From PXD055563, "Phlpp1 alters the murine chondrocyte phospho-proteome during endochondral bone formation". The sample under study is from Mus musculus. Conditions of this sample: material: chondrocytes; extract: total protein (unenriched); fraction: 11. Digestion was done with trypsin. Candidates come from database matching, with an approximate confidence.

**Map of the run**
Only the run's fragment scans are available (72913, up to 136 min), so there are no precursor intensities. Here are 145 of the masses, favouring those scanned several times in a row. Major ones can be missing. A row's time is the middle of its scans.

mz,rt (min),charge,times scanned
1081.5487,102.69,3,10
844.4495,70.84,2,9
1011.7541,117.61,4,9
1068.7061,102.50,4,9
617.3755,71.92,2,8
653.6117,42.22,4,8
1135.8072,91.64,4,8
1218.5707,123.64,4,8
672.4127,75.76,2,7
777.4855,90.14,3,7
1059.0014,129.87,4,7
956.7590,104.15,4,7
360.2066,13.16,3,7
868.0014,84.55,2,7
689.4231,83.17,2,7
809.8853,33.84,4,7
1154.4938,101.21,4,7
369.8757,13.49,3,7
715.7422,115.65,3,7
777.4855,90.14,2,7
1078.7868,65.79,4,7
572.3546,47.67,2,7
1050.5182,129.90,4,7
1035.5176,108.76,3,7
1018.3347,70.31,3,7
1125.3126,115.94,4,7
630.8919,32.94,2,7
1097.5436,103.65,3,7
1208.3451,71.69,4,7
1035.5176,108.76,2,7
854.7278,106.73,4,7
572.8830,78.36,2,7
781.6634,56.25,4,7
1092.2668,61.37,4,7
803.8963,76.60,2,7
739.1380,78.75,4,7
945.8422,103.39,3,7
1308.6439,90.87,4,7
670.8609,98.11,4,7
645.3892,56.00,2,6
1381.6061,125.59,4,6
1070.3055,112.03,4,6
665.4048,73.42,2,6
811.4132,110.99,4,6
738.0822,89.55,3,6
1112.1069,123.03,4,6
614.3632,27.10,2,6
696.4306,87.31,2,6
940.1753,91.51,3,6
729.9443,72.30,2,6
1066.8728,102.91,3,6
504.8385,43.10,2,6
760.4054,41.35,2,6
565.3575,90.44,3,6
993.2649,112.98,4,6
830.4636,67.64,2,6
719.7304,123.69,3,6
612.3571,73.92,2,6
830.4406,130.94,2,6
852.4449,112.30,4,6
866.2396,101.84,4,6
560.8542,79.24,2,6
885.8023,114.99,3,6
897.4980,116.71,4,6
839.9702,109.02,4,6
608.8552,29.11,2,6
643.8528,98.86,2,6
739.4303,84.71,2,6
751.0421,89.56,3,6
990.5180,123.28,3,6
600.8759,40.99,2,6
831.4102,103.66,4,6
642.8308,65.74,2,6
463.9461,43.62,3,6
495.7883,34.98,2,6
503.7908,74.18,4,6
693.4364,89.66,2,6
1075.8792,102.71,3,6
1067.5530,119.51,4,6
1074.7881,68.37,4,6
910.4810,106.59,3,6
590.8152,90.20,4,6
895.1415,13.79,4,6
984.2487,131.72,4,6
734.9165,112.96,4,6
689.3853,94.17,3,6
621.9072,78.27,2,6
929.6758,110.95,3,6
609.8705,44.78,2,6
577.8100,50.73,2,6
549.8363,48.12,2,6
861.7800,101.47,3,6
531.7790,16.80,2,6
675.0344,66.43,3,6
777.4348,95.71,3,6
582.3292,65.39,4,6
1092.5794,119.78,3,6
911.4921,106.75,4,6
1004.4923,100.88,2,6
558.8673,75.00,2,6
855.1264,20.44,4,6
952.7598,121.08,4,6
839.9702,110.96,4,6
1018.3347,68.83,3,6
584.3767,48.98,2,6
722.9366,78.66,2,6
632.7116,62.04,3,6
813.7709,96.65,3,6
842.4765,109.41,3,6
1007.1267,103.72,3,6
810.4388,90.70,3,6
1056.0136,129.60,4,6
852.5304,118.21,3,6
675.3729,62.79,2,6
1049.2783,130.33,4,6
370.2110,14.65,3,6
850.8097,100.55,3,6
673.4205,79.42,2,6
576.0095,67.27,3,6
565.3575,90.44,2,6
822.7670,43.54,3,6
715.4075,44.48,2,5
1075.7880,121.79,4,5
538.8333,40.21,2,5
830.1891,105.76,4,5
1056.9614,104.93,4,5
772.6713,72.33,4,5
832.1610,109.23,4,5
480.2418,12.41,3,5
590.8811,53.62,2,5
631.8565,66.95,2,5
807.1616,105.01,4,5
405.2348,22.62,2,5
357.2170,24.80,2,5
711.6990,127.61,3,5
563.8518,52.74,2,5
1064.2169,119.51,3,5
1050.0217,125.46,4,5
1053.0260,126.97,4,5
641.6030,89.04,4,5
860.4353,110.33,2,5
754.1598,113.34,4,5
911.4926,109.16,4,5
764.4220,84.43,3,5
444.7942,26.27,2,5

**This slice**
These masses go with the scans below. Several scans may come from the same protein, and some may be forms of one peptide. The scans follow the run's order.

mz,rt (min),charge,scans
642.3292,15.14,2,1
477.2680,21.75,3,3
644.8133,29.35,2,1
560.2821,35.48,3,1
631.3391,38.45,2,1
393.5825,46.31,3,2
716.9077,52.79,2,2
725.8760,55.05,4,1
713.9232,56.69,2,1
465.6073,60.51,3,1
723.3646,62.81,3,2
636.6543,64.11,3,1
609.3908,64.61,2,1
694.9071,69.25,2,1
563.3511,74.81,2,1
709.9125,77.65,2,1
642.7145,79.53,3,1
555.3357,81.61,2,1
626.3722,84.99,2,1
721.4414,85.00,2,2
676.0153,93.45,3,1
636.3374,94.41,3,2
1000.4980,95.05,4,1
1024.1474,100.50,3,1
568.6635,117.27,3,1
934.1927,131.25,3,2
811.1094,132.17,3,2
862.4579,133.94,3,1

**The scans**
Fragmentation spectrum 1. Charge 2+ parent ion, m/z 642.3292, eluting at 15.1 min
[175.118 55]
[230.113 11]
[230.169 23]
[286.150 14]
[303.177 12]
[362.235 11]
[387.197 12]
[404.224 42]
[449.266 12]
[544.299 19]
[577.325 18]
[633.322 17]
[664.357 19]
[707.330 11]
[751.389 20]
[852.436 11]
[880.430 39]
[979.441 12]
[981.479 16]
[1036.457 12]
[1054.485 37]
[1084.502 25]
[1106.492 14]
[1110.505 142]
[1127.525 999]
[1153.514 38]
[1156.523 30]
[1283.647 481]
Interpretation: [TMTpro]-GSQSSETQR (high, 90%)
Peak annotations: 1283.647 is p+ | 175.118 is y1+ | 404.224 is y3+ | 880.430 is b6+ | 751.389 is b5+ | 664.357 is b4+ | 577.325 is b3+ | 633.322 is p-H2O++ | 981.479 is b7+ | 286.150 is y2-NH3+ | 303.177 is y2+ | 387.197 is y3-NH3+ | 449.266 is b2+ | 707.330 is y6+ | 362.235 is b1+ | 852.436 is a6+

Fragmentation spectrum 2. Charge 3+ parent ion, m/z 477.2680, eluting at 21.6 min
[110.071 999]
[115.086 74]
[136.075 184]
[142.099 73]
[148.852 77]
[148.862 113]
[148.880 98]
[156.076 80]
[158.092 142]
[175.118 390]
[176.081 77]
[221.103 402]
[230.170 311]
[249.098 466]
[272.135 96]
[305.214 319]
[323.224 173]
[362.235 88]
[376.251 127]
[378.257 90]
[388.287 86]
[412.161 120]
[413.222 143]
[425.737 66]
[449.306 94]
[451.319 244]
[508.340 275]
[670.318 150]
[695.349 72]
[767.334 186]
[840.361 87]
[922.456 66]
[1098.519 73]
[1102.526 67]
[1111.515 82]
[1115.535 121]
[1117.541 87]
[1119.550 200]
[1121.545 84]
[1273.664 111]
Interpretation: [TMTpro]-SSGDRDGK[TMTpro] (low, 45%)
Peak annotations: 305.214 is tag ion | 508.340 is y2+ | 451.319 is y1+ | 922.456 is b6+

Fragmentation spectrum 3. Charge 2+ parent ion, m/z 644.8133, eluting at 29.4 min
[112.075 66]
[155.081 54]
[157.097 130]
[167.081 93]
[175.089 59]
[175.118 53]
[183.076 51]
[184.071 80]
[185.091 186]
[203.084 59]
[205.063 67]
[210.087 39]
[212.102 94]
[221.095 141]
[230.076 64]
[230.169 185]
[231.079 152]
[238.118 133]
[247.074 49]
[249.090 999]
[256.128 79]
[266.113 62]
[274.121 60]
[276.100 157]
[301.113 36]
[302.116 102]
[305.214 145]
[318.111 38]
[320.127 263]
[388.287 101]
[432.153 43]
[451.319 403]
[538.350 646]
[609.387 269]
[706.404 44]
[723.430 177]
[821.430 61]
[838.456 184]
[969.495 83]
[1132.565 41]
Interpretation: M[Oxidation]TAMDNASK[TMTpro] (very high, 99%)
Peak annotations: 249.090 is b2+ | 538.350 is y2+ | 451.319 is y1+ | 609.387 is y3+ | 320.127 is b3+ | 185.091 is b2-CH4SO+ | 838.456 is y5+ | 723.430 is y4+ | 231.079 is b2-H2O+ | 305.214 is tag ion | 221.095 is a2+ | 302.116 is b3-H2O+ | 969.495 is y6+ | 256.128 is b3-CH4SO+ | 230.076 is int DN | 821.430 is y5-NH3+ | 203.084 is int AM | 175.089 is int AM-CO | 247.074 is int MD | 706.404 is y4-NH3+ | 432.153 is int AMDN | 318.111 is int AMD | 301.113 is int DNA

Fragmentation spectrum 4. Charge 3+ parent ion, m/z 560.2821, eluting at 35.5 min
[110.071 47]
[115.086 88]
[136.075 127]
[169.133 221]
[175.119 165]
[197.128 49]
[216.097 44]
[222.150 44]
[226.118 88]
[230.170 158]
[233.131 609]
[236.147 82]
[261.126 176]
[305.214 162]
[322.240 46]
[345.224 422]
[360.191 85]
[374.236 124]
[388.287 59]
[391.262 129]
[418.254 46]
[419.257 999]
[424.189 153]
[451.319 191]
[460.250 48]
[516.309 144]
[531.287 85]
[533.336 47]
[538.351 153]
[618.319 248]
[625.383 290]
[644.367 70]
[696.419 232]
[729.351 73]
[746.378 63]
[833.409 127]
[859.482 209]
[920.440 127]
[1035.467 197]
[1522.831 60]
Interpretation: [TMTpro]-NPQN[Deamidated]SSQSADGLR (very high, 99%)
Peak annotations: 419.257 is b1+ | 345.224 is y3+ | 618.319 is y6+ | 1035.467 is y10+ | 175.119 is y1+ | 305.214 is tag ion | 516.309 is b2+ | 391.262 is a1+ | 920.440 is y9+ | 833.409 is y8+ | 226.118 is int PQ | 531.287 is y5+ | 729.351 is y7-NH3+ | 644.367 is b3+ | 746.378 is y7+ | 460.250 is y4+ | 216.097 is int SQ

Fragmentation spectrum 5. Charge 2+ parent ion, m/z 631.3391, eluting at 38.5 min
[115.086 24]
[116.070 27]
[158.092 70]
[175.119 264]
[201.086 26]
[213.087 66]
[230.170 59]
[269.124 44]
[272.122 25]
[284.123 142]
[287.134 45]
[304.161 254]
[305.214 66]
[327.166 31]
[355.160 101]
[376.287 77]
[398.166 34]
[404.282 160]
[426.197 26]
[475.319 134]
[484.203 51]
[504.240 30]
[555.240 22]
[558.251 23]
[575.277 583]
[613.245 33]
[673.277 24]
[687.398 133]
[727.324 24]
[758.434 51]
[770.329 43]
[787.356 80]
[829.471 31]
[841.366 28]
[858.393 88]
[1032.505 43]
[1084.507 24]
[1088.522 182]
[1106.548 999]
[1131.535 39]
Interpretation: [TMTpro]-VAPDAAEER (very high, 99%)
Peak annotations: 575.277 is y5+ | 175.119 is y1+ | 304.161 is y2+ | 404.282 is b1+ | 284.123 is int APD | 475.319 is b2+ | 687.398 is b4+ | 355.160 is int APDA | 858.393 is y8+ | 787.356 is y7+ | 376.287 is a1+ | 158.092 is y1-NH3+ | 213.087 is int PD | 305.214 is tag ion | 758.434 is b5+ | 484.203 is int PDAAE | 287.134 is y2-NH3+ | 770.329 is y7-NH3+ | 613.245 is int PDAAEE | 829.471 is b6+ | 504.240 is y4+ | 841.366 is y8-NH3+ | 201.086 is int AE | 272.122 is int AAE | 673.277 is y6-NH3+ | 558.251 is y5-NH3+

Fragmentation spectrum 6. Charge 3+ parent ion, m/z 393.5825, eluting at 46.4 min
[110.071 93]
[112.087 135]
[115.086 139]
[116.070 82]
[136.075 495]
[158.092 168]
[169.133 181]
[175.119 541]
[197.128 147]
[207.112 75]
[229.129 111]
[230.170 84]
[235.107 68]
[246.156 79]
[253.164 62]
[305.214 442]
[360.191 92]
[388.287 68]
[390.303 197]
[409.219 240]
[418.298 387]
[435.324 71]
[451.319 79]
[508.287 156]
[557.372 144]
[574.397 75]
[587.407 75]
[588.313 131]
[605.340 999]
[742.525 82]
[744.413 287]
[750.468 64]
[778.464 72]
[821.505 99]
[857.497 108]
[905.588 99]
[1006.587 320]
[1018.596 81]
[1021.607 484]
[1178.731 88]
Interpretation: [TMTpro]-LRPVYAR (very high, 99%)
Peak annotations: 605.340 is y5+ | 175.119 is y1+ | 136.075 is Y immonium | 305.214 is tag ion | 418.298 is b1+ | 744.413 is y6-NH3+ | 409.219 is y3+ | 390.303 is a1+ | 169.133 is int PV-CO | 158.092 is y1-NH3+ | 508.287 is y4+ | 197.128 is int PV | 557.372 is b2-NH3+ | 112.087 is R-NH3 immonium | 588.313 is y5-NH3+ | 229.129 is y2-NH3+ | 360.191 is int PVY | 1178.731 is p+ | 246.156 is y2+ | 207.112 is int YA-CO | 574.397 is b2+ | 235.107 is int YA

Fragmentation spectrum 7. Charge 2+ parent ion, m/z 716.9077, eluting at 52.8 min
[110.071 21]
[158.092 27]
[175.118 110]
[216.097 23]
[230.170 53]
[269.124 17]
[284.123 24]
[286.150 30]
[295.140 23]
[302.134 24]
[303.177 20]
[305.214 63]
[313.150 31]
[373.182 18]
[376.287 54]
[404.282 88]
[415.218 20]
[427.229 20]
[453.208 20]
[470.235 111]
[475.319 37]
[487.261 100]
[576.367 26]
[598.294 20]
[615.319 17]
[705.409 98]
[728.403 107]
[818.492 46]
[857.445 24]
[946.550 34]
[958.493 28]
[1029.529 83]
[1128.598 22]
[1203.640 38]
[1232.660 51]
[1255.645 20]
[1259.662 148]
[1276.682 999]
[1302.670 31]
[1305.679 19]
Interpretation: [TMTpro]-VATELQPSQR (very high, 99%)
Peak annotations: 470.235 is y4-NH3+ | 175.118 is y1+ | 728.403 is y6+ | 487.261 is y4+ | 705.409 is b4+ | 404.282 is b1+ | 1029.529 is y9+ | 305.214 is tag ion | 376.287 is a1+ | 818.492 is b5+ | 475.319 is b2+ | 946.550 is b6+ | 313.150 is int QPS | 286.150 is y2-NH3+ | 958.493 is y8+ | 158.092 is y1-NH3+ | 576.367 is b3+ | 857.445 is y7+ | 302.134 is int ATE | 284.123 is int ATE-H2O | 295.140 is int QPS-H2O | 303.177 is y2+ | 415.218 is int ATEL | 598.294 is y5-NH3+ | 373.182 is y3-NH3+ | 615.319 is y5+

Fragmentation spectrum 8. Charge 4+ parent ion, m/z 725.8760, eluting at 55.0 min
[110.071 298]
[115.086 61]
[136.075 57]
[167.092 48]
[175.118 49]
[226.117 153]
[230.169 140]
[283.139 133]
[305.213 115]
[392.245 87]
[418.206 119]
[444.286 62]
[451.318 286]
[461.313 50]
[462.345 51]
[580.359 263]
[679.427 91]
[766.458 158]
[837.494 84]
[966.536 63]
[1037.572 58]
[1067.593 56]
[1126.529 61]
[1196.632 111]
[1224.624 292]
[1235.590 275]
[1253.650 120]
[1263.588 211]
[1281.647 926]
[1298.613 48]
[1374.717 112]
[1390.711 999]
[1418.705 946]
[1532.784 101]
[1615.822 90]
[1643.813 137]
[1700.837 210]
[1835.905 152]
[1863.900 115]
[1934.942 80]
Interpretation: [TMTpro]-RPPYGGYEGHPQGYAEASVEK[TMTpro] (very high, 99%)
Peak annotations: 1390.711 is a10+ | 1418.705 is b10+ | 1281.647 is b9+ | 110.071 is H immonium | 1224.624 is b8+ | 451.318 is y1+ | 580.359 is y2+ | 1700.837 is b13+ | 766.458 is y4+ | 226.117 is int PQ | 1835.905 is a14+ | 1643.813 is b12+ | 283.139 is int PQG | 1253.650 is a9+ | 305.213 is tag ion | 1863.900 is b14+ | 1196.632 is a8+ | 679.427 is y3+ | 1615.822 is a12+ | 837.494 is y5+ | 1934.942 is b15+ | 966.536 is y6+ | 1037.572 is y7+ | 136.075 is Y immonium | 461.313 is b1+

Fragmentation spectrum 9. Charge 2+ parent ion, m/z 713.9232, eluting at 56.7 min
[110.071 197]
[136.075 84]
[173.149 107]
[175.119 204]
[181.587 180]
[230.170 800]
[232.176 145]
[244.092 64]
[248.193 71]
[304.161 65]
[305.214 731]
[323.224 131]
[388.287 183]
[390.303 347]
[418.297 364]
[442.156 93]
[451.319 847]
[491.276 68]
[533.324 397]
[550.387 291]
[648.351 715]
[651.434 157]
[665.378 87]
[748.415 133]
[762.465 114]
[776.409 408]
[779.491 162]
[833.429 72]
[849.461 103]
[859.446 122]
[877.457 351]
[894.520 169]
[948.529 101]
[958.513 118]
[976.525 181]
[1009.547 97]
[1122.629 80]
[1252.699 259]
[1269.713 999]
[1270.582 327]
Interpretation: [TMTpro]-IDDQTVK[TMTpro] (very high, 99%)
Peak annotations: 451.319 is y1+ | 305.214 is tag ion | 648.351 is b3+ | 776.409 is b4+ | 533.324 is b2+ | 418.297 is b1+ | 877.457 is b5+ | 390.303 is a1+ | 550.387 is y2+ | 976.525 is b6+ | 894.520 is y5+ | 779.491 is y4+ | 651.434 is y3+ | 748.415 is a4+ | 859.446 is b5-H2O+ | 958.513 is b6-H2O+ | 762.465 is y4-NH3+ | 849.461 is a5+ | 948.529 is a6+ | 1009.547 is y6+ | 244.092 is int DQ

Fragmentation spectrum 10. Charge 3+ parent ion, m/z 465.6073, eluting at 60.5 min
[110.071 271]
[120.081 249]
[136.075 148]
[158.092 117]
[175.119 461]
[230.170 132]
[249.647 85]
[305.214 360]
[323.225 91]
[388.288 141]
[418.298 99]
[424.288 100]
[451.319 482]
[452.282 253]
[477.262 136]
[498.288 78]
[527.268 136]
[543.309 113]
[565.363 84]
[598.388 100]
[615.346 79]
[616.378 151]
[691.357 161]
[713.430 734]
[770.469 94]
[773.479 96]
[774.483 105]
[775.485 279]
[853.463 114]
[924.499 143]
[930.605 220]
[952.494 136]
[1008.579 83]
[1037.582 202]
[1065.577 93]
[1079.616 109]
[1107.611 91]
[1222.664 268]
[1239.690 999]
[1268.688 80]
Interpretation: [TMTpro]-LGTGGFGNVIR (very low, 25%); else [TMTpro]-ALHSAC[Carbamidomethyl]K[TMTpro] (very low, 15%)
More than one peptide fits the precursor and some of the fragments.
Peak annotations (top candidate): 175.119 is y1+ | 305.214 is tag ion | 120.081 is F immonium | 158.092 is y1-NH3+ | 1079.616 is a9+ | 418.298 is b1+ | 1107.611 is b9+

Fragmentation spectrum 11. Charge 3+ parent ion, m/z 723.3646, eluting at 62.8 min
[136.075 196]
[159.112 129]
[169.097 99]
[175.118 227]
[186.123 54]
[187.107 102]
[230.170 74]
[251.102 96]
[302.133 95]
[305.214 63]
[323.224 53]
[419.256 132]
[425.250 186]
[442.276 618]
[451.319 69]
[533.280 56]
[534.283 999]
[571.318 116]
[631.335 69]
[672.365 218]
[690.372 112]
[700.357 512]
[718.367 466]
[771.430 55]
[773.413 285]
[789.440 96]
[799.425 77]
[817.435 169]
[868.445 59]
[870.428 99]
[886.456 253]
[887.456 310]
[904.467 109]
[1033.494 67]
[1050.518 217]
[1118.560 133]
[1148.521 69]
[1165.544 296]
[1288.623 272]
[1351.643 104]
Interpretation: [TMTpro]-NDPSVSVDYNTTEPAVR (very high, 99%)
Peak annotations: 534.283 is b2+ | 442.276 is y4+ | 700.357 is b4-H2O+ | 718.367 is b4+ | 887.456 is y8+ | 1165.544 is y10+ | 773.413 is y7+ | 886.456 is b6-H2O+ | 175.118 is y1+ | 672.365 is y6+ | 1050.518 is y9+ | 136.075 is Y immonium | 425.250 is y4-NH3+ | 817.435 is b5+ | 1118.560 is b8+ | 419.256 is b1+ | 159.112 is int SV-CO | 571.318 is y5+ | 690.372 is a4+ | 904.467 is b6+ | 1351.643 is y12+ | 187.107 is int SV | 169.097 is int PA | 870.428 is y8-NH3+ | 789.440 is a5+ | 302.133 is int SVD | 799.425 is b5-H2O+ | 631.335 is b3+ | 1148.521 is y10-NH3+ | 1033.494 is y9-NH3+ | 305.214 is tag ion

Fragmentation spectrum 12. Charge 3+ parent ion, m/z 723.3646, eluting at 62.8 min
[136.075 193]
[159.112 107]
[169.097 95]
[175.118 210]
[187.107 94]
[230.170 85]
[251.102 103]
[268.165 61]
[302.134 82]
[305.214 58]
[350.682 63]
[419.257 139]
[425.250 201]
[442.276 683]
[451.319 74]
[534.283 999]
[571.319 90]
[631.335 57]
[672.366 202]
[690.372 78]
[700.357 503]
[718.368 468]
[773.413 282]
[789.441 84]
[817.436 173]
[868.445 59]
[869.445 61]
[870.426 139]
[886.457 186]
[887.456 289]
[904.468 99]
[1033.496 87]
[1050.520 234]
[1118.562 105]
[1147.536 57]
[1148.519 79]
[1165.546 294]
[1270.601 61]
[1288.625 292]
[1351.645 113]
The same precursor as scan 11 and at about the same time. Shared peaks include that scan's y4+, y5+, y6+, y7+, y8+, y9+, y10+ and y12+.
Interpretation: [TMTpro]-NDPSVSVDYNTTEPAVR (very high, 99%)
Peak annotations: 534.283 is b2+ | 442.276 is y4+ | 700.357 is b4-H2O+ | 718.368 is b4+ | 1165.546 is y10+ | 887.456 is y8+ | 773.413 is y7+ | 1050.520 is y9+ | 175.118 is y1+ | 672.366 is y6+ | 425.250 is y4-NH3+ | 136.075 is Y immonium | 886.457 is b6-H2O+ | 817.436 is b5+ | 419.257 is b1+ | 870.426 is y8-NH3+ | 1351.645 is y12+ | 159.112 is int SV-CO | 1118.562 is b8+ | 904.468 is b6+ | 169.097 is int PA | 187.107 is int SV | 571.319 is y5+ | 1033.496 is y9-NH3+ | 789.441 is a5+ | 302.134 is int SVD | 1148.519 is y10-NH3+ | 690.372 is a4+ | 869.445 is y8-H2O+ | 268.165 is int PAV | 305.214 is tag ion | 1147.536 is y10-H2O+ | 631.335 is b3+

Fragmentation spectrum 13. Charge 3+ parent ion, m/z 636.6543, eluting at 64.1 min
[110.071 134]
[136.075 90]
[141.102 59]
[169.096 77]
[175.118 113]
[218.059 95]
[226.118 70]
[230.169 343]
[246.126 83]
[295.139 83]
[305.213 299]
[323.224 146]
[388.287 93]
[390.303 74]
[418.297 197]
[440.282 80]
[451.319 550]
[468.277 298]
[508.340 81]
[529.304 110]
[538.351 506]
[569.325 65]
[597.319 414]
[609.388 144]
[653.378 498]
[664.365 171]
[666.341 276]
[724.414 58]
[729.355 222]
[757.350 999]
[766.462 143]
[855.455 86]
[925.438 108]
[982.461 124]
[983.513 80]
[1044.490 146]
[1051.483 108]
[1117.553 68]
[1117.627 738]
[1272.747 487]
Interpretation: [TMTpro]-YEC[Carbamidomethyl]PAGC[Carbamidomethyl]LDSK[TMTpro] (very high, 99%)
Peak annotations: 757.350 is b3+ | 451.319 is y1+ | 538.351 is y2+ | 653.378 is y3+ | 597.319 is b2+ | 305.213 is tag ion | 468.277 is b1+ | 729.355 is a3+ | 766.462 is y4+ | 982.461 is b6+ | 925.438 is b5+ | 218.059 is int GC[Carbamidomethyl] | 136.075 is Y immonium | 983.513 is y6+ | 440.282 is a1+ | 169.096 is int PA | 226.118 is int PAG | 569.325 is a2+ | 141.102 is int PA-CO

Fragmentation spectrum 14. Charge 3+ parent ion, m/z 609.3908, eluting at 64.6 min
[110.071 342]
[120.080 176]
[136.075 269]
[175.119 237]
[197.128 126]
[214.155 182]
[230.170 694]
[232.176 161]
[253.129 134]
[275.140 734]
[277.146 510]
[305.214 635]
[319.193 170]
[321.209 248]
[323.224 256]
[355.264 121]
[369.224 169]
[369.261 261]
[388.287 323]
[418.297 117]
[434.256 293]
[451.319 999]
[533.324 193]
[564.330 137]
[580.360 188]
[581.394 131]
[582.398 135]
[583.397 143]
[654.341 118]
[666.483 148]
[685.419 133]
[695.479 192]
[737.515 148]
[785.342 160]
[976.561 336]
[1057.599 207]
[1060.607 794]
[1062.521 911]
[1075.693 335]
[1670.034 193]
Interpretation: [TMTpro]-K[TMTpro]IPEAVEK[TMTpro] (very high, 98%)
Peak annotations: 451.319 is y1+ | 305.214 is tag ion | 976.561 is y6+ | 369.261 is b1++ | 580.360 is y2+ | 737.515 is b1+

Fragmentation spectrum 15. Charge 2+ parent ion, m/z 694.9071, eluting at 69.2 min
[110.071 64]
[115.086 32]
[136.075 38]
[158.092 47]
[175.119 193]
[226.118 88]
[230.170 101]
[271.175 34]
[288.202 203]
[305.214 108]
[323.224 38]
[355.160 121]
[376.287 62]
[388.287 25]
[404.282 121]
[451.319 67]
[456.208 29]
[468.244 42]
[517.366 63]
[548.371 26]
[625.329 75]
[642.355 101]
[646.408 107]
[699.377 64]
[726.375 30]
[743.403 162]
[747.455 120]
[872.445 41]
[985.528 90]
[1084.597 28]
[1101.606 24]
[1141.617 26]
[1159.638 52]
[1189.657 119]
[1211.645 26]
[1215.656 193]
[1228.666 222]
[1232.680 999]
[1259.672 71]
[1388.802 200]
Interpretation: [TMTpro]-VLETPQEIR (very high, 99%)
Peak annotations: 288.202 is y2+ | 1388.802 is p+ | 175.119 is y1+ | 743.403 is y6+ | 404.282 is b1+ | 355.160 is int PQE | 747.455 is b4+ | 305.214 is tag ion | 646.408 is b3+ | 642.355 is y5+ | 985.528 is y8+ | 625.329 is y5-NH3+ | 517.366 is b2+ | 376.287 is a1+ | 158.092 is y1-NH3+ | 468.244 is int PQEI | 872.445 is y7+ | 271.175 is y2-NH3+ | 726.375 is y6-NH3+ | 456.208 is int ETPQ | 1101.606 is b7+

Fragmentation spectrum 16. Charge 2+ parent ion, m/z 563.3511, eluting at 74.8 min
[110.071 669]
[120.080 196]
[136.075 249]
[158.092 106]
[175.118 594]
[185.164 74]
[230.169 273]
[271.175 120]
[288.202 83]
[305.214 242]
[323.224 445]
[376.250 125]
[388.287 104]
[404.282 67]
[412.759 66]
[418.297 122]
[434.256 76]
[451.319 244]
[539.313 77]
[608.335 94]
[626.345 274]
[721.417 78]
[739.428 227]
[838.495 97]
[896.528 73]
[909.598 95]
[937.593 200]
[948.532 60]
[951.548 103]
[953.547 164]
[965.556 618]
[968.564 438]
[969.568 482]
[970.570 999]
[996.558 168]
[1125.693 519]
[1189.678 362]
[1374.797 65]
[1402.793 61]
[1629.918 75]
Interpretation: [TMTpro]-AYSIVIR (very high, 99%)
Peak annotations: 175.118 is y1+ | 1125.693 is p+ | 626.345 is b3+ | 136.075 is Y immonium | 305.214 is tag ion | 739.428 is b4+ | 376.250 is b1+ | 271.175 is y2-NH3+ | 158.092 is y1-NH3+ | 838.495 is b5+ | 608.335 is b3-H2O+ | 288.202 is y2+ | 721.417 is b4-H2O+ | 539.313 is b2+

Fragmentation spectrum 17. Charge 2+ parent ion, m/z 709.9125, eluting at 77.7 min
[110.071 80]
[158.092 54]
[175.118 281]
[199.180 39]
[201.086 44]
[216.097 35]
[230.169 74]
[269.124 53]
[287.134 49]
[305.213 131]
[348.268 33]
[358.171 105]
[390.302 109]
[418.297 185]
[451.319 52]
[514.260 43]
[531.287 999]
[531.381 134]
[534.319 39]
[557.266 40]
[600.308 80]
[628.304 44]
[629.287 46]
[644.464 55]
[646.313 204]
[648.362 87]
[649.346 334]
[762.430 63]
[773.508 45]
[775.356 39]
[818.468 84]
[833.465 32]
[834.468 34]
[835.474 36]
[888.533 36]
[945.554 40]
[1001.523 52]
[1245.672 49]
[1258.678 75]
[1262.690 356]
Interpretation: [TMTpro]-ILIEN[Deamidated]GVAER (very high, 99%)
Peak annotations: 531.287 is y5+ | 175.118 is y1+ | 646.313 is y6+ | 418.297 is b1+ | 531.381 is b2+ | 305.213 is tag ion | 390.302 is a1+ | 358.171 is y3-NH3+ | 644.464 is b3+ | 158.092 is y1-NH3+ | 1001.523 is y9+ | 287.134 is y2-NH3+ | 629.287 is y6-NH3+ | 773.508 is b4+ | 201.086 is int AE | 628.304 is y6-H2O+ | 514.260 is y5-NH3+ | 945.554 is b6+ | 775.356 is y7+ | 888.533 is b5+

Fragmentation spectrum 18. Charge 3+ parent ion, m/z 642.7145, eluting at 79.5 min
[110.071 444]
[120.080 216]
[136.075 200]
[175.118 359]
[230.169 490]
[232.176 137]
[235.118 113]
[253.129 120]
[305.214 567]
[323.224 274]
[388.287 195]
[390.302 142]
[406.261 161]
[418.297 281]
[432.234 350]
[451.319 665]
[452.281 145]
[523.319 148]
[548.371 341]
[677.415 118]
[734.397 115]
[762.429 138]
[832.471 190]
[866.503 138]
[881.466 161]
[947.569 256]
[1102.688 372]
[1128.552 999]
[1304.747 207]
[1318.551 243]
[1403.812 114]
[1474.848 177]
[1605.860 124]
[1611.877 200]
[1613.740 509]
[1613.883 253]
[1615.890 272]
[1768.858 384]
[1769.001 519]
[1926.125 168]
Interpretation: [TMTpro]-FAVSDGLEVRPK[TMTpro] (very high, 99%)
Peak annotations: 451.319 is y1+ | 305.214 is tag ion | 1102.688 is y7+ | 548.371 is y2+ | 120.080 is F immonium | 1304.747 is y9+ | 1474.848 is y11+ | 1926.125 is p+ | 881.466 is b6+ | 523.319 is b2+ | 452.281 is b1+ | 1403.812 is y10+

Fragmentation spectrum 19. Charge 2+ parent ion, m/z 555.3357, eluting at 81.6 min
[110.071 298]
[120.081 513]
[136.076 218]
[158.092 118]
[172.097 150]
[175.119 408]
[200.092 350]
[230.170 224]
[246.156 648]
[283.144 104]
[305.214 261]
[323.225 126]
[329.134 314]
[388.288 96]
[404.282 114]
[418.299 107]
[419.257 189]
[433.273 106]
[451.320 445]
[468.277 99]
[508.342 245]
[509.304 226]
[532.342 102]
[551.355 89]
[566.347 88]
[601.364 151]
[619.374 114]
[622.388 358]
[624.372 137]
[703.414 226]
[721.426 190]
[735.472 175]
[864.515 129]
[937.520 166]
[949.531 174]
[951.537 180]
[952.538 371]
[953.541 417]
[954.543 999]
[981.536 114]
Interpretation: [TMTpro]-GFLLEAR (very high, 99%)
Peak annotations: 246.156 is y2+ | 120.081 is F immonium | 175.119 is y1+ | 622.388 is b3+ | 305.214 is tag ion | 509.304 is b2+ | 735.472 is b4+ | 601.364 is y5+ | 864.515 is b5+ | 158.092 is y1-NH3+

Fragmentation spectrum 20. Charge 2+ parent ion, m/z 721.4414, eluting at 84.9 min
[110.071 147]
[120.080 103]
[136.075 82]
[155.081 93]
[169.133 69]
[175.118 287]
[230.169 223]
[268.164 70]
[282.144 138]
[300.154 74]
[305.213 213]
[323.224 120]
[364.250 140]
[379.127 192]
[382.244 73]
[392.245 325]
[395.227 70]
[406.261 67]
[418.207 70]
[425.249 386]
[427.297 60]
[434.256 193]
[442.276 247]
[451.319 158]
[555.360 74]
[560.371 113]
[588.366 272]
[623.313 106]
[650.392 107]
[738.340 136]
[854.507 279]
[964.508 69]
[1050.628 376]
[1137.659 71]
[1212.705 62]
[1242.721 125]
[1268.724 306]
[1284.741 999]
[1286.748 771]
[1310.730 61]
Interpretation: [TMTpro]-SPVPTTLPGLR (very high, 99%)
Peak annotations: 425.249 is y4-NH3+ | 1050.628 is y10+ | 392.245 is b1+ | 175.118 is y1+ | 854.507 is y8+ | 588.366 is b3+ | 442.276 is y4+ | 305.213 is tag ion | 364.250 is a1+ | 282.144 is int PTT-H2O | 560.371 is a3+ | 555.360 is y5+ | 300.154 is int PTT | 395.227 is int PVPT | 268.164 is int LPG

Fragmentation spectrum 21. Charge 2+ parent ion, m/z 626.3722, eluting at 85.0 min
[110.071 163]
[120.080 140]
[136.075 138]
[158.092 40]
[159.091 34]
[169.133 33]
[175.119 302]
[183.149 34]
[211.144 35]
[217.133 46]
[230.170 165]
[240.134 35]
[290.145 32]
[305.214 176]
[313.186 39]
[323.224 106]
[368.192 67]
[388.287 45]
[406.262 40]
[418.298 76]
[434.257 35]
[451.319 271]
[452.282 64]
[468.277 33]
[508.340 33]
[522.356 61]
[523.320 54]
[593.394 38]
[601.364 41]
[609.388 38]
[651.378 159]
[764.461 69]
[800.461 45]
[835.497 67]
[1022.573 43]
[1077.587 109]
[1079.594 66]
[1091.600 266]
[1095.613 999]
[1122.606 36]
Interpretation: [TMTpro]-FAQLALER (very high, 99%)
Peak annotations: 175.119 is y1+ | 305.214 is tag ion | 651.378 is b3+ | 120.080 is F immonium | 764.461 is b4+ | 835.497 is b5+ | 452.282 is b1+ | 523.320 is b2+ | 800.461 is y7+ | 601.364 is y5+ | 158.092 is y1-NH3+ | 313.186 is int AQL

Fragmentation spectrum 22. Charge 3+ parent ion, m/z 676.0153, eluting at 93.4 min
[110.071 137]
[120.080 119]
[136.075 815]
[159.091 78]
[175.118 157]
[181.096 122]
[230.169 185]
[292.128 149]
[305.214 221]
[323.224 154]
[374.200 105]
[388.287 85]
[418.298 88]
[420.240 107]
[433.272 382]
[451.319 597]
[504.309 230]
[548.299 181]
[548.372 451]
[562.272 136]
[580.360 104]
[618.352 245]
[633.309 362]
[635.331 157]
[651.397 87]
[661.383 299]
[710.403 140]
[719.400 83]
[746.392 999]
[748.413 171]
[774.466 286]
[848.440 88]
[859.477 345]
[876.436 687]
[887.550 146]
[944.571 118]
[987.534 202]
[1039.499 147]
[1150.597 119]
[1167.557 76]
Interpretation: [TMTpro]-QANEEYQILANSWR (very high, 99%)
Peak annotations: 746.392 is y6+ | 136.075 is Y immonium | 876.436 is b5+ | 433.272 is b1+ | 633.309 is y5+ | 859.477 is y7+ | 618.352 is b3+ | 504.309 is b2+ | 305.214 is tag ion | 987.534 is y8+ | 175.118 is y1+ | 292.128 is int YQ | 1039.499 is b6+ | 562.272 is y4+ | 1150.597 is y9+ | 848.440 is a5+ | 159.091 is W immonium | 1167.557 is b7+
Probable second peptide in the scan: [TMTpro]-DQLLLGPTYATPK[TMTpro], charge 3, m/z 675.73; its peaks: 451.319 is y1+ | 548.299 is b2+ | 548.372 is y2+ | 661.383 is b3+ | 774.466 is b4+ | 887.550 is b5+ | 944.571 is b6+

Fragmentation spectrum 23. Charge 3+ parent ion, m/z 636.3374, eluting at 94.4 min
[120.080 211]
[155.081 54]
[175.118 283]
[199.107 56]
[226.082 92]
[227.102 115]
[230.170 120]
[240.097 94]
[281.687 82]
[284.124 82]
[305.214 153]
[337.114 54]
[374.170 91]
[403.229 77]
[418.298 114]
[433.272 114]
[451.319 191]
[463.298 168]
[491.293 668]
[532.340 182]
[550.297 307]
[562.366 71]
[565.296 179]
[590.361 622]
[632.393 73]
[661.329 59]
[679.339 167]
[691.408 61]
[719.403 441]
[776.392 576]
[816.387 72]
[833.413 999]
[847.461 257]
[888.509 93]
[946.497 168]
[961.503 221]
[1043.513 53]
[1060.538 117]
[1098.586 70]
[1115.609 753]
Interpretation: [TMTpro]-WVEQNLGPEFVER (very high, 99%)
Peak annotations: 833.413 is y7+ | 491.293 is b1+ | 590.361 is b2+ | 776.392 is y6+ | 719.403 is b3+ | 550.297 is y4+ | 175.118 is y1+ | 847.461 is b4+ | 961.503 is b5+ | 120.080 is F immonium | 946.497 is y8+ | 463.298 is a1+ | 679.339 is y5+ | 305.214 is tag ion | 1060.538 is y9+ | 227.102 is int PE | 374.170 is int PEF | 284.124 is int GPE | 403.229 is y3+ | 816.387 is y7-NH3+ | 562.366 is a2+ | 691.408 is a3+ | 661.329 is y5-H2O+ | 199.107 is int PE-CO | 155.081 is int GP | 1043.513 is y9-NH3+

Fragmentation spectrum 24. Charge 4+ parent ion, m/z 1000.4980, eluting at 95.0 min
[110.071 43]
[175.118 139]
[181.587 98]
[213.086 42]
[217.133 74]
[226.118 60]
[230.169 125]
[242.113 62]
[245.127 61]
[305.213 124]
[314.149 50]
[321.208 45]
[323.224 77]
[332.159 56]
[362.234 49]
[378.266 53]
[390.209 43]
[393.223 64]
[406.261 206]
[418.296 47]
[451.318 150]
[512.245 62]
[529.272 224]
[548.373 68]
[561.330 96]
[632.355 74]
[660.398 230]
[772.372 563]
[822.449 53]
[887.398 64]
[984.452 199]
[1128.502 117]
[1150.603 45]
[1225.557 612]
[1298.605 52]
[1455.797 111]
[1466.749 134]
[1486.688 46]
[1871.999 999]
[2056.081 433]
Interpretation: [TMTpro]-TPELLTSSRPEQLDPSPFSQTSAPGSPN[Deamidated]GWPQER (high, 90%)
Peak annotations: 1871.999 is b14+ | 1225.557 is y11+ | 772.372 is y6+ | 2056.081 is b16+ | 529.272 is y4+ | 406.261 is b1+ | 984.452 is y8+ | 175.118 is y1+ | 305.213 is tag ion | 1128.502 is y10+ | 632.355 is b3+ | 217.133 is int PF-CO | 887.398 is y7+ | 512.245 is y4-NH3+ | 242.113 is int PGS | 245.127 is int PF | 226.118 is int PQ | 332.159 is int SPF | 822.449 is b12++ | 378.266 is a1+ | 314.149 is int SPF-H2O | 1150.603 is b18++ | 213.086 is int DP

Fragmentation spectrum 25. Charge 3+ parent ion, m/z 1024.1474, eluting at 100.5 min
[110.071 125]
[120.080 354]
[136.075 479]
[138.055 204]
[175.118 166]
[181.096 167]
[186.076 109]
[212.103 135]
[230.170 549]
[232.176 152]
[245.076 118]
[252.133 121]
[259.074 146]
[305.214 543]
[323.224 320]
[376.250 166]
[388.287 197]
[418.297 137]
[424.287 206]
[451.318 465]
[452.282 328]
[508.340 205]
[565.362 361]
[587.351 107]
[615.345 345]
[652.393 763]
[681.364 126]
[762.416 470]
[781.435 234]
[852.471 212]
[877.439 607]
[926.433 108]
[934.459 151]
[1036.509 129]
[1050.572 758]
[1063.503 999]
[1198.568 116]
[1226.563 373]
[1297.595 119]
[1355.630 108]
Interpretation: [TMTpro]-FYFN[Deamidated]GEYAGFDEM[Oxidation]QPTAESGGK[TMTpro] (very high, 99%)
Peak annotations: 1063.503 is b6+ | 652.393 is y4+ | 1050.572 is y8+ | 877.439 is b4+ | 305.214 is tag ion | 136.075 is Y immonium | 762.416 is b3+ | 451.318 is y1+ | 1226.563 is b7+ | 565.362 is y3+ | 120.080 is F immonium | 615.345 is b2+ | 452.282 is b1+ | 781.435 is y5+ | 852.471 is y6+ | 424.287 is a1+ | 508.340 is y2+ | 934.459 is b5+ | 1297.595 is b8+ | 245.076 is int DE | 1198.568 is a7+ | 587.351 is a2+

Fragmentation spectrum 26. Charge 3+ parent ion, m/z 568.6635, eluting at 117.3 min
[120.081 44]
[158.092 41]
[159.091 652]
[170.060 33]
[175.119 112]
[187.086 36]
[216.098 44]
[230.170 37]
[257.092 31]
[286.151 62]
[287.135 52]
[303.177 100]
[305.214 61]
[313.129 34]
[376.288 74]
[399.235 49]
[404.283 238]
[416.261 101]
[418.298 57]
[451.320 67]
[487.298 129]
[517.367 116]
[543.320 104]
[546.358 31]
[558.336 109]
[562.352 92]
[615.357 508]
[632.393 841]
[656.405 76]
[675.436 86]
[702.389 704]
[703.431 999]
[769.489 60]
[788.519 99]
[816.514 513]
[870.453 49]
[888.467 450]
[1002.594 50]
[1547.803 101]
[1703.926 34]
Interpretation: [TMTpro]-VLDAIWSGAALGAR (very high, 99%)
Peak annotations: 703.431 is b4+ | 632.393 is b3+ | 702.389 is y8+ | 159.091 is W immonium | 816.514 is b5+ | 615.357 is y7+ | 888.467 is y9+ | 404.283 is b1+ | 487.298 is y5+ | 517.367 is b2+ | 175.119 is y1+ | 558.336 is y6+ | 416.261 is y4+ | 303.177 is y3+ | 788.519 is a5+ | 675.436 is a4+ | 376.288 is a1+ | 286.151 is y3-NH3+ | 305.214 is tag ion | 287.135 is int SGAA | 1002.594 is b6+ | 399.235 is y4-NH3+ | 870.453 is y9-H2O+ | 216.098 is int SGA | 158.092 is y1-NH3+

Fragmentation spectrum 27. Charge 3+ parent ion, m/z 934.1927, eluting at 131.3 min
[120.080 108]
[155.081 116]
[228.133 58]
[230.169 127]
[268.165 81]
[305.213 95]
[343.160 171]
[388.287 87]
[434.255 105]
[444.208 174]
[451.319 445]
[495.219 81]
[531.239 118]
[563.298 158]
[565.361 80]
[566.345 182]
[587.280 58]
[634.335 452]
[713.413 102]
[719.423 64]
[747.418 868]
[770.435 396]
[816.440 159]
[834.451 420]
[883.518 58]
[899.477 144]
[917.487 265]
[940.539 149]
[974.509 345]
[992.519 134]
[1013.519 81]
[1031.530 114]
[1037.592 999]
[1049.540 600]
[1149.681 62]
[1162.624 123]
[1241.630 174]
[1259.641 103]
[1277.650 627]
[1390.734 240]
Interpretation: [TMTpro]-EEALSTGGLDLIFLPGLGFDK[TMTpro] (very high, 99%)
Peak annotations: 1037.592 is y7+ | 747.418 is b4+ | 1277.650 is b10+ | 1049.540 is b8+ | 634.335 is b3+ | 451.319 is y1+ | 834.451 is b5+ | 770.435 is y4+ | 974.509 is b7-H2O+ | 917.487 is b6-H2O+ | 1390.734 is b11+ | 566.345 is y2+ | 343.160 is int GGLD | 816.440 is b5-H2O+ | 563.298 is b2+ | 940.539 is y6+ | 992.519 is b7+ | 1162.624 is b9+ | 155.081 is int PG | 1031.530 is b8-H2O+ | 120.080 is F immonium | 434.255 is b1+ | 1259.641 is b10-H2O+ | 713.413 is y3+ | 305.213 is tag ion | 268.165 is int LPG | 719.423 is a4+ | 228.133 is int GGL | 587.280 is int PGLGFD | 883.518 is y5+

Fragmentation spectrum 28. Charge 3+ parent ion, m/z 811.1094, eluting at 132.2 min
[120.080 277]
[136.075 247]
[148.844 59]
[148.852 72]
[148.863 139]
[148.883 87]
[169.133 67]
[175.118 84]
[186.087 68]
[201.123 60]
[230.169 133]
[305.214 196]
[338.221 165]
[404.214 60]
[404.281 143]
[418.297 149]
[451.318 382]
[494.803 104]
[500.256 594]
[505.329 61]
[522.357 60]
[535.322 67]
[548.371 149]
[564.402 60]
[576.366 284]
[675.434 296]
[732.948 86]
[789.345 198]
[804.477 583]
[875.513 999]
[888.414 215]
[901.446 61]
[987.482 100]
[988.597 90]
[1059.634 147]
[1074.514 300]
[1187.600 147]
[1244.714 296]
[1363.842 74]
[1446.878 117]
Interpretation: [TMTpro]-LSAVEAIANAISVVSSN[Deamidated]GPGNR (very high, 98%)
Peak annotations: 875.513 is b6+ | 500.256 is y5+ | 804.477 is b5+ | 1074.514 is y11+ | 1244.714 is b10+ | 675.434 is b4+ | 576.366 is b3+ | 888.414 is y9+ | 789.345 is y8+ | 305.214 is tag ion | 418.297 is b1+ | 548.371 is a3+ | 1187.600 is y12+ | 1059.634 is b8+ | 987.482 is y10+ | 988.597 is b7+ | 175.118 is y1+ | 186.087 is int AN | 505.329 is b2+ | 201.123 is int IS

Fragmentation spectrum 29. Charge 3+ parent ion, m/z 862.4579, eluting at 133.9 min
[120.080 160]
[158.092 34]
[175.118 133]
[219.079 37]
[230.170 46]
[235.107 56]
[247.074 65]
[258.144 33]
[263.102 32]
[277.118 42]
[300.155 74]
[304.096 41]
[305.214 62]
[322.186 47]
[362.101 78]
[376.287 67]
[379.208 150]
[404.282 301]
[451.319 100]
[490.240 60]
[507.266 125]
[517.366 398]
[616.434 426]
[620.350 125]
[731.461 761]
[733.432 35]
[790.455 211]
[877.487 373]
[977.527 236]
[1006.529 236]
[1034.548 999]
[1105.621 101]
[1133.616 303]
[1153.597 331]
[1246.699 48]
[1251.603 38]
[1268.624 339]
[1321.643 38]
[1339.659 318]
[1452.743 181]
Interpretation: [TMTpro]-VLVDMDGVLADFESGLLQGFR (very high, 99%)
Peak annotations: 1034.548 is b7+ | 731.461 is b4+ | 616.434 is b3+ | 517.366 is b2+ | 877.487 is y8+ | 1268.624 is y11+ | 1153.597 is y10+ | 1339.659 is y12+ | 1133.616 is b8+ | 404.282 is b1+ | 1006.529 is y9+ | 977.527 is b6+ | 790.455 is y7+ | 1452.743 is y13+ | 120.080 is F immonium | 379.208 is y3+ | 175.118 is y1+ | 507.266 is y4+ | 620.350 is y5+ | 1105.621 is a8+ | 362.101 is int DMD | 300.155 is int LAD | 376.287 is a1+ | 247.074 is int DM | 305.214 is tag ion | 490.240 is y4-NH3+ | 235.107 is int DF-CO | 1246.699 is b9+ | 322.186 is y2+ | 277.118 is int FE | 304.096 is int MDG | 1251.603 is y11-NH3+ | 1321.643 is y12-H2O+ | 219.079 is int DM-CO | 733.432 is y6+ | 158.092 is y1-NH3+ | 258.144 is int SGL | 263.102 is int DF

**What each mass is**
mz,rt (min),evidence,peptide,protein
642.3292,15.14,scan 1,[TMTpro]-GSQSSETQR,Nop9
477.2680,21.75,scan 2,[TMTpro]-SSGDRDGK[TMTpro] (only a guess),"Srek1, if the peptide is right"
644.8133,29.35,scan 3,M[Oxidation]TAMDNASK[TMTpro],Atp5f1c
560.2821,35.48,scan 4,[TMTpro]-NPQN[Deamidated]SSQSADGLR,U2af1
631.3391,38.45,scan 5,[TMTpro]-VAPDAAEER,Nop9
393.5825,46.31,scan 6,[TMTpro]-LRPVYAR,Exosc6
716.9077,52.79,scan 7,[TMTpro]-VATELQPSQR,Tns2
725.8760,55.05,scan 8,[TMTpro]-RPPYGGYEGHPQGYAEASVEK[TMTpro],Tns2
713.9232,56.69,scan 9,[TMTpro]-IDDQTVK[TMTpro],Usp10
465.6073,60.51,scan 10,[TMTpro]-LGTGGFGNVIR (only a guess),-
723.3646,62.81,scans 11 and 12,[TMTpro]-NDPSVSVDYNTTEPAVR,Tns2
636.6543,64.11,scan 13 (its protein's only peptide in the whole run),[TMTpro]-YEC[Carbamidomethyl]PAGC[Carbamidomethyl]LDSK[TMTpro],Crispld1 (rests on one peptide)
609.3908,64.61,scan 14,[TMTpro]-K[TMTpro]IPEAVEK[TMTpro],Usp10
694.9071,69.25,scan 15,[TMTpro]-VLETPQEIR,Nat10
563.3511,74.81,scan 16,[TMTpro]-AYSIVIR,Ubr5
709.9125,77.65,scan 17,[TMTpro]-ILIEN[Deamidated]GVAER,Nat10
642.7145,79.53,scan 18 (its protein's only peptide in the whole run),[TMTpro]-FAVSDGLEVRPK[TMTpro],Slc25a32 (rests on one peptide)
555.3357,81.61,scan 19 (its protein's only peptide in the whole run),[TMTpro]-GFLLEAR,FRRS1 (rests on one peptide)
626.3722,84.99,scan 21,[TMTpro]-FAQLALER,Ubr5
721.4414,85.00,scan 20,[TMTpro]-SPVPTTLPGLR,Tns2
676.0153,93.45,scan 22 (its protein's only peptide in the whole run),[TMTpro]-QANEEYQILANSWR,Tusc3 (rests on one peptide)
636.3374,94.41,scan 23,[TMTpro]-WVEQNLGPEFVER,Nt5c
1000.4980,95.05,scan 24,[TMTpro]-TPELLTSSRPEQLDPSPFSQTSAPGSPN[Deamidated]GWPQER,Tns2
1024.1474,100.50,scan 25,[TMTpro]-FYFN[Deamidated]GEYAGFDEM[Oxidation]QPTAESGGK[TMTpro],Psph
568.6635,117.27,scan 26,[TMTpro]-VLDAIWSGAALGAR,Nop9
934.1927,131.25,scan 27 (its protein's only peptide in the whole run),[TMTpro]-EEALSTGGLDLIFLPGLGFDK[TMTpro],Mthfs (rests on one peptide)
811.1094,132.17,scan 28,[TMTpro]-LSAVEAIANAISVVSSN[Deamidated]GPGNR,Ubr5
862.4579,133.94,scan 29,[TMTpro]-VLVDMDGVLADFESGLLQGFR,Nt5c

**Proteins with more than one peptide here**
- Scans 1, 5 and 26: 3 peptides of Nucleolar protein 9 (Nop9, Q8BMC4). These scans cover residues 74-82, 228-236 and 564-577 of its 636 residues.
- Scans 7, 8, 11, 12, 20 and 24: 5 peptides of Tensin-2 (Tns2, Q8CGB6). These scans cover residues 272-281, 436-452, 620-640, 957-990 and 1003-1013 of its 1400 residues.
- Scans 9 and 14: 2 peptides of Ubiquitin carboxyl-terminal hydrolase 10 (Usp10, P52479). These scans cover residues 98-105 and 759-765 of its 792 residues.
- Scans 15 and 17: 2 peptides of RNA cytidine acetyltransferase (Nat10, Q8K224). These scans cover residues 12-21 and 663-671 of its 1024 residues.
- Scans 16, 21 and 28: 3 peptides of E3 ubiquitin-protein ligase UBR5 (Ubr5, Q80TP3). These scans cover residues 950-971, 1318-1325 and 1781-1787 of its 2792 residues.
- Scans 23 and 29: 2 peptides of 5'(3')-deoxyribonucleotidase, cytosolic type (Nt5c, Q9JM14). These scans cover residues 9-29 and 117-129 of its 200 residues.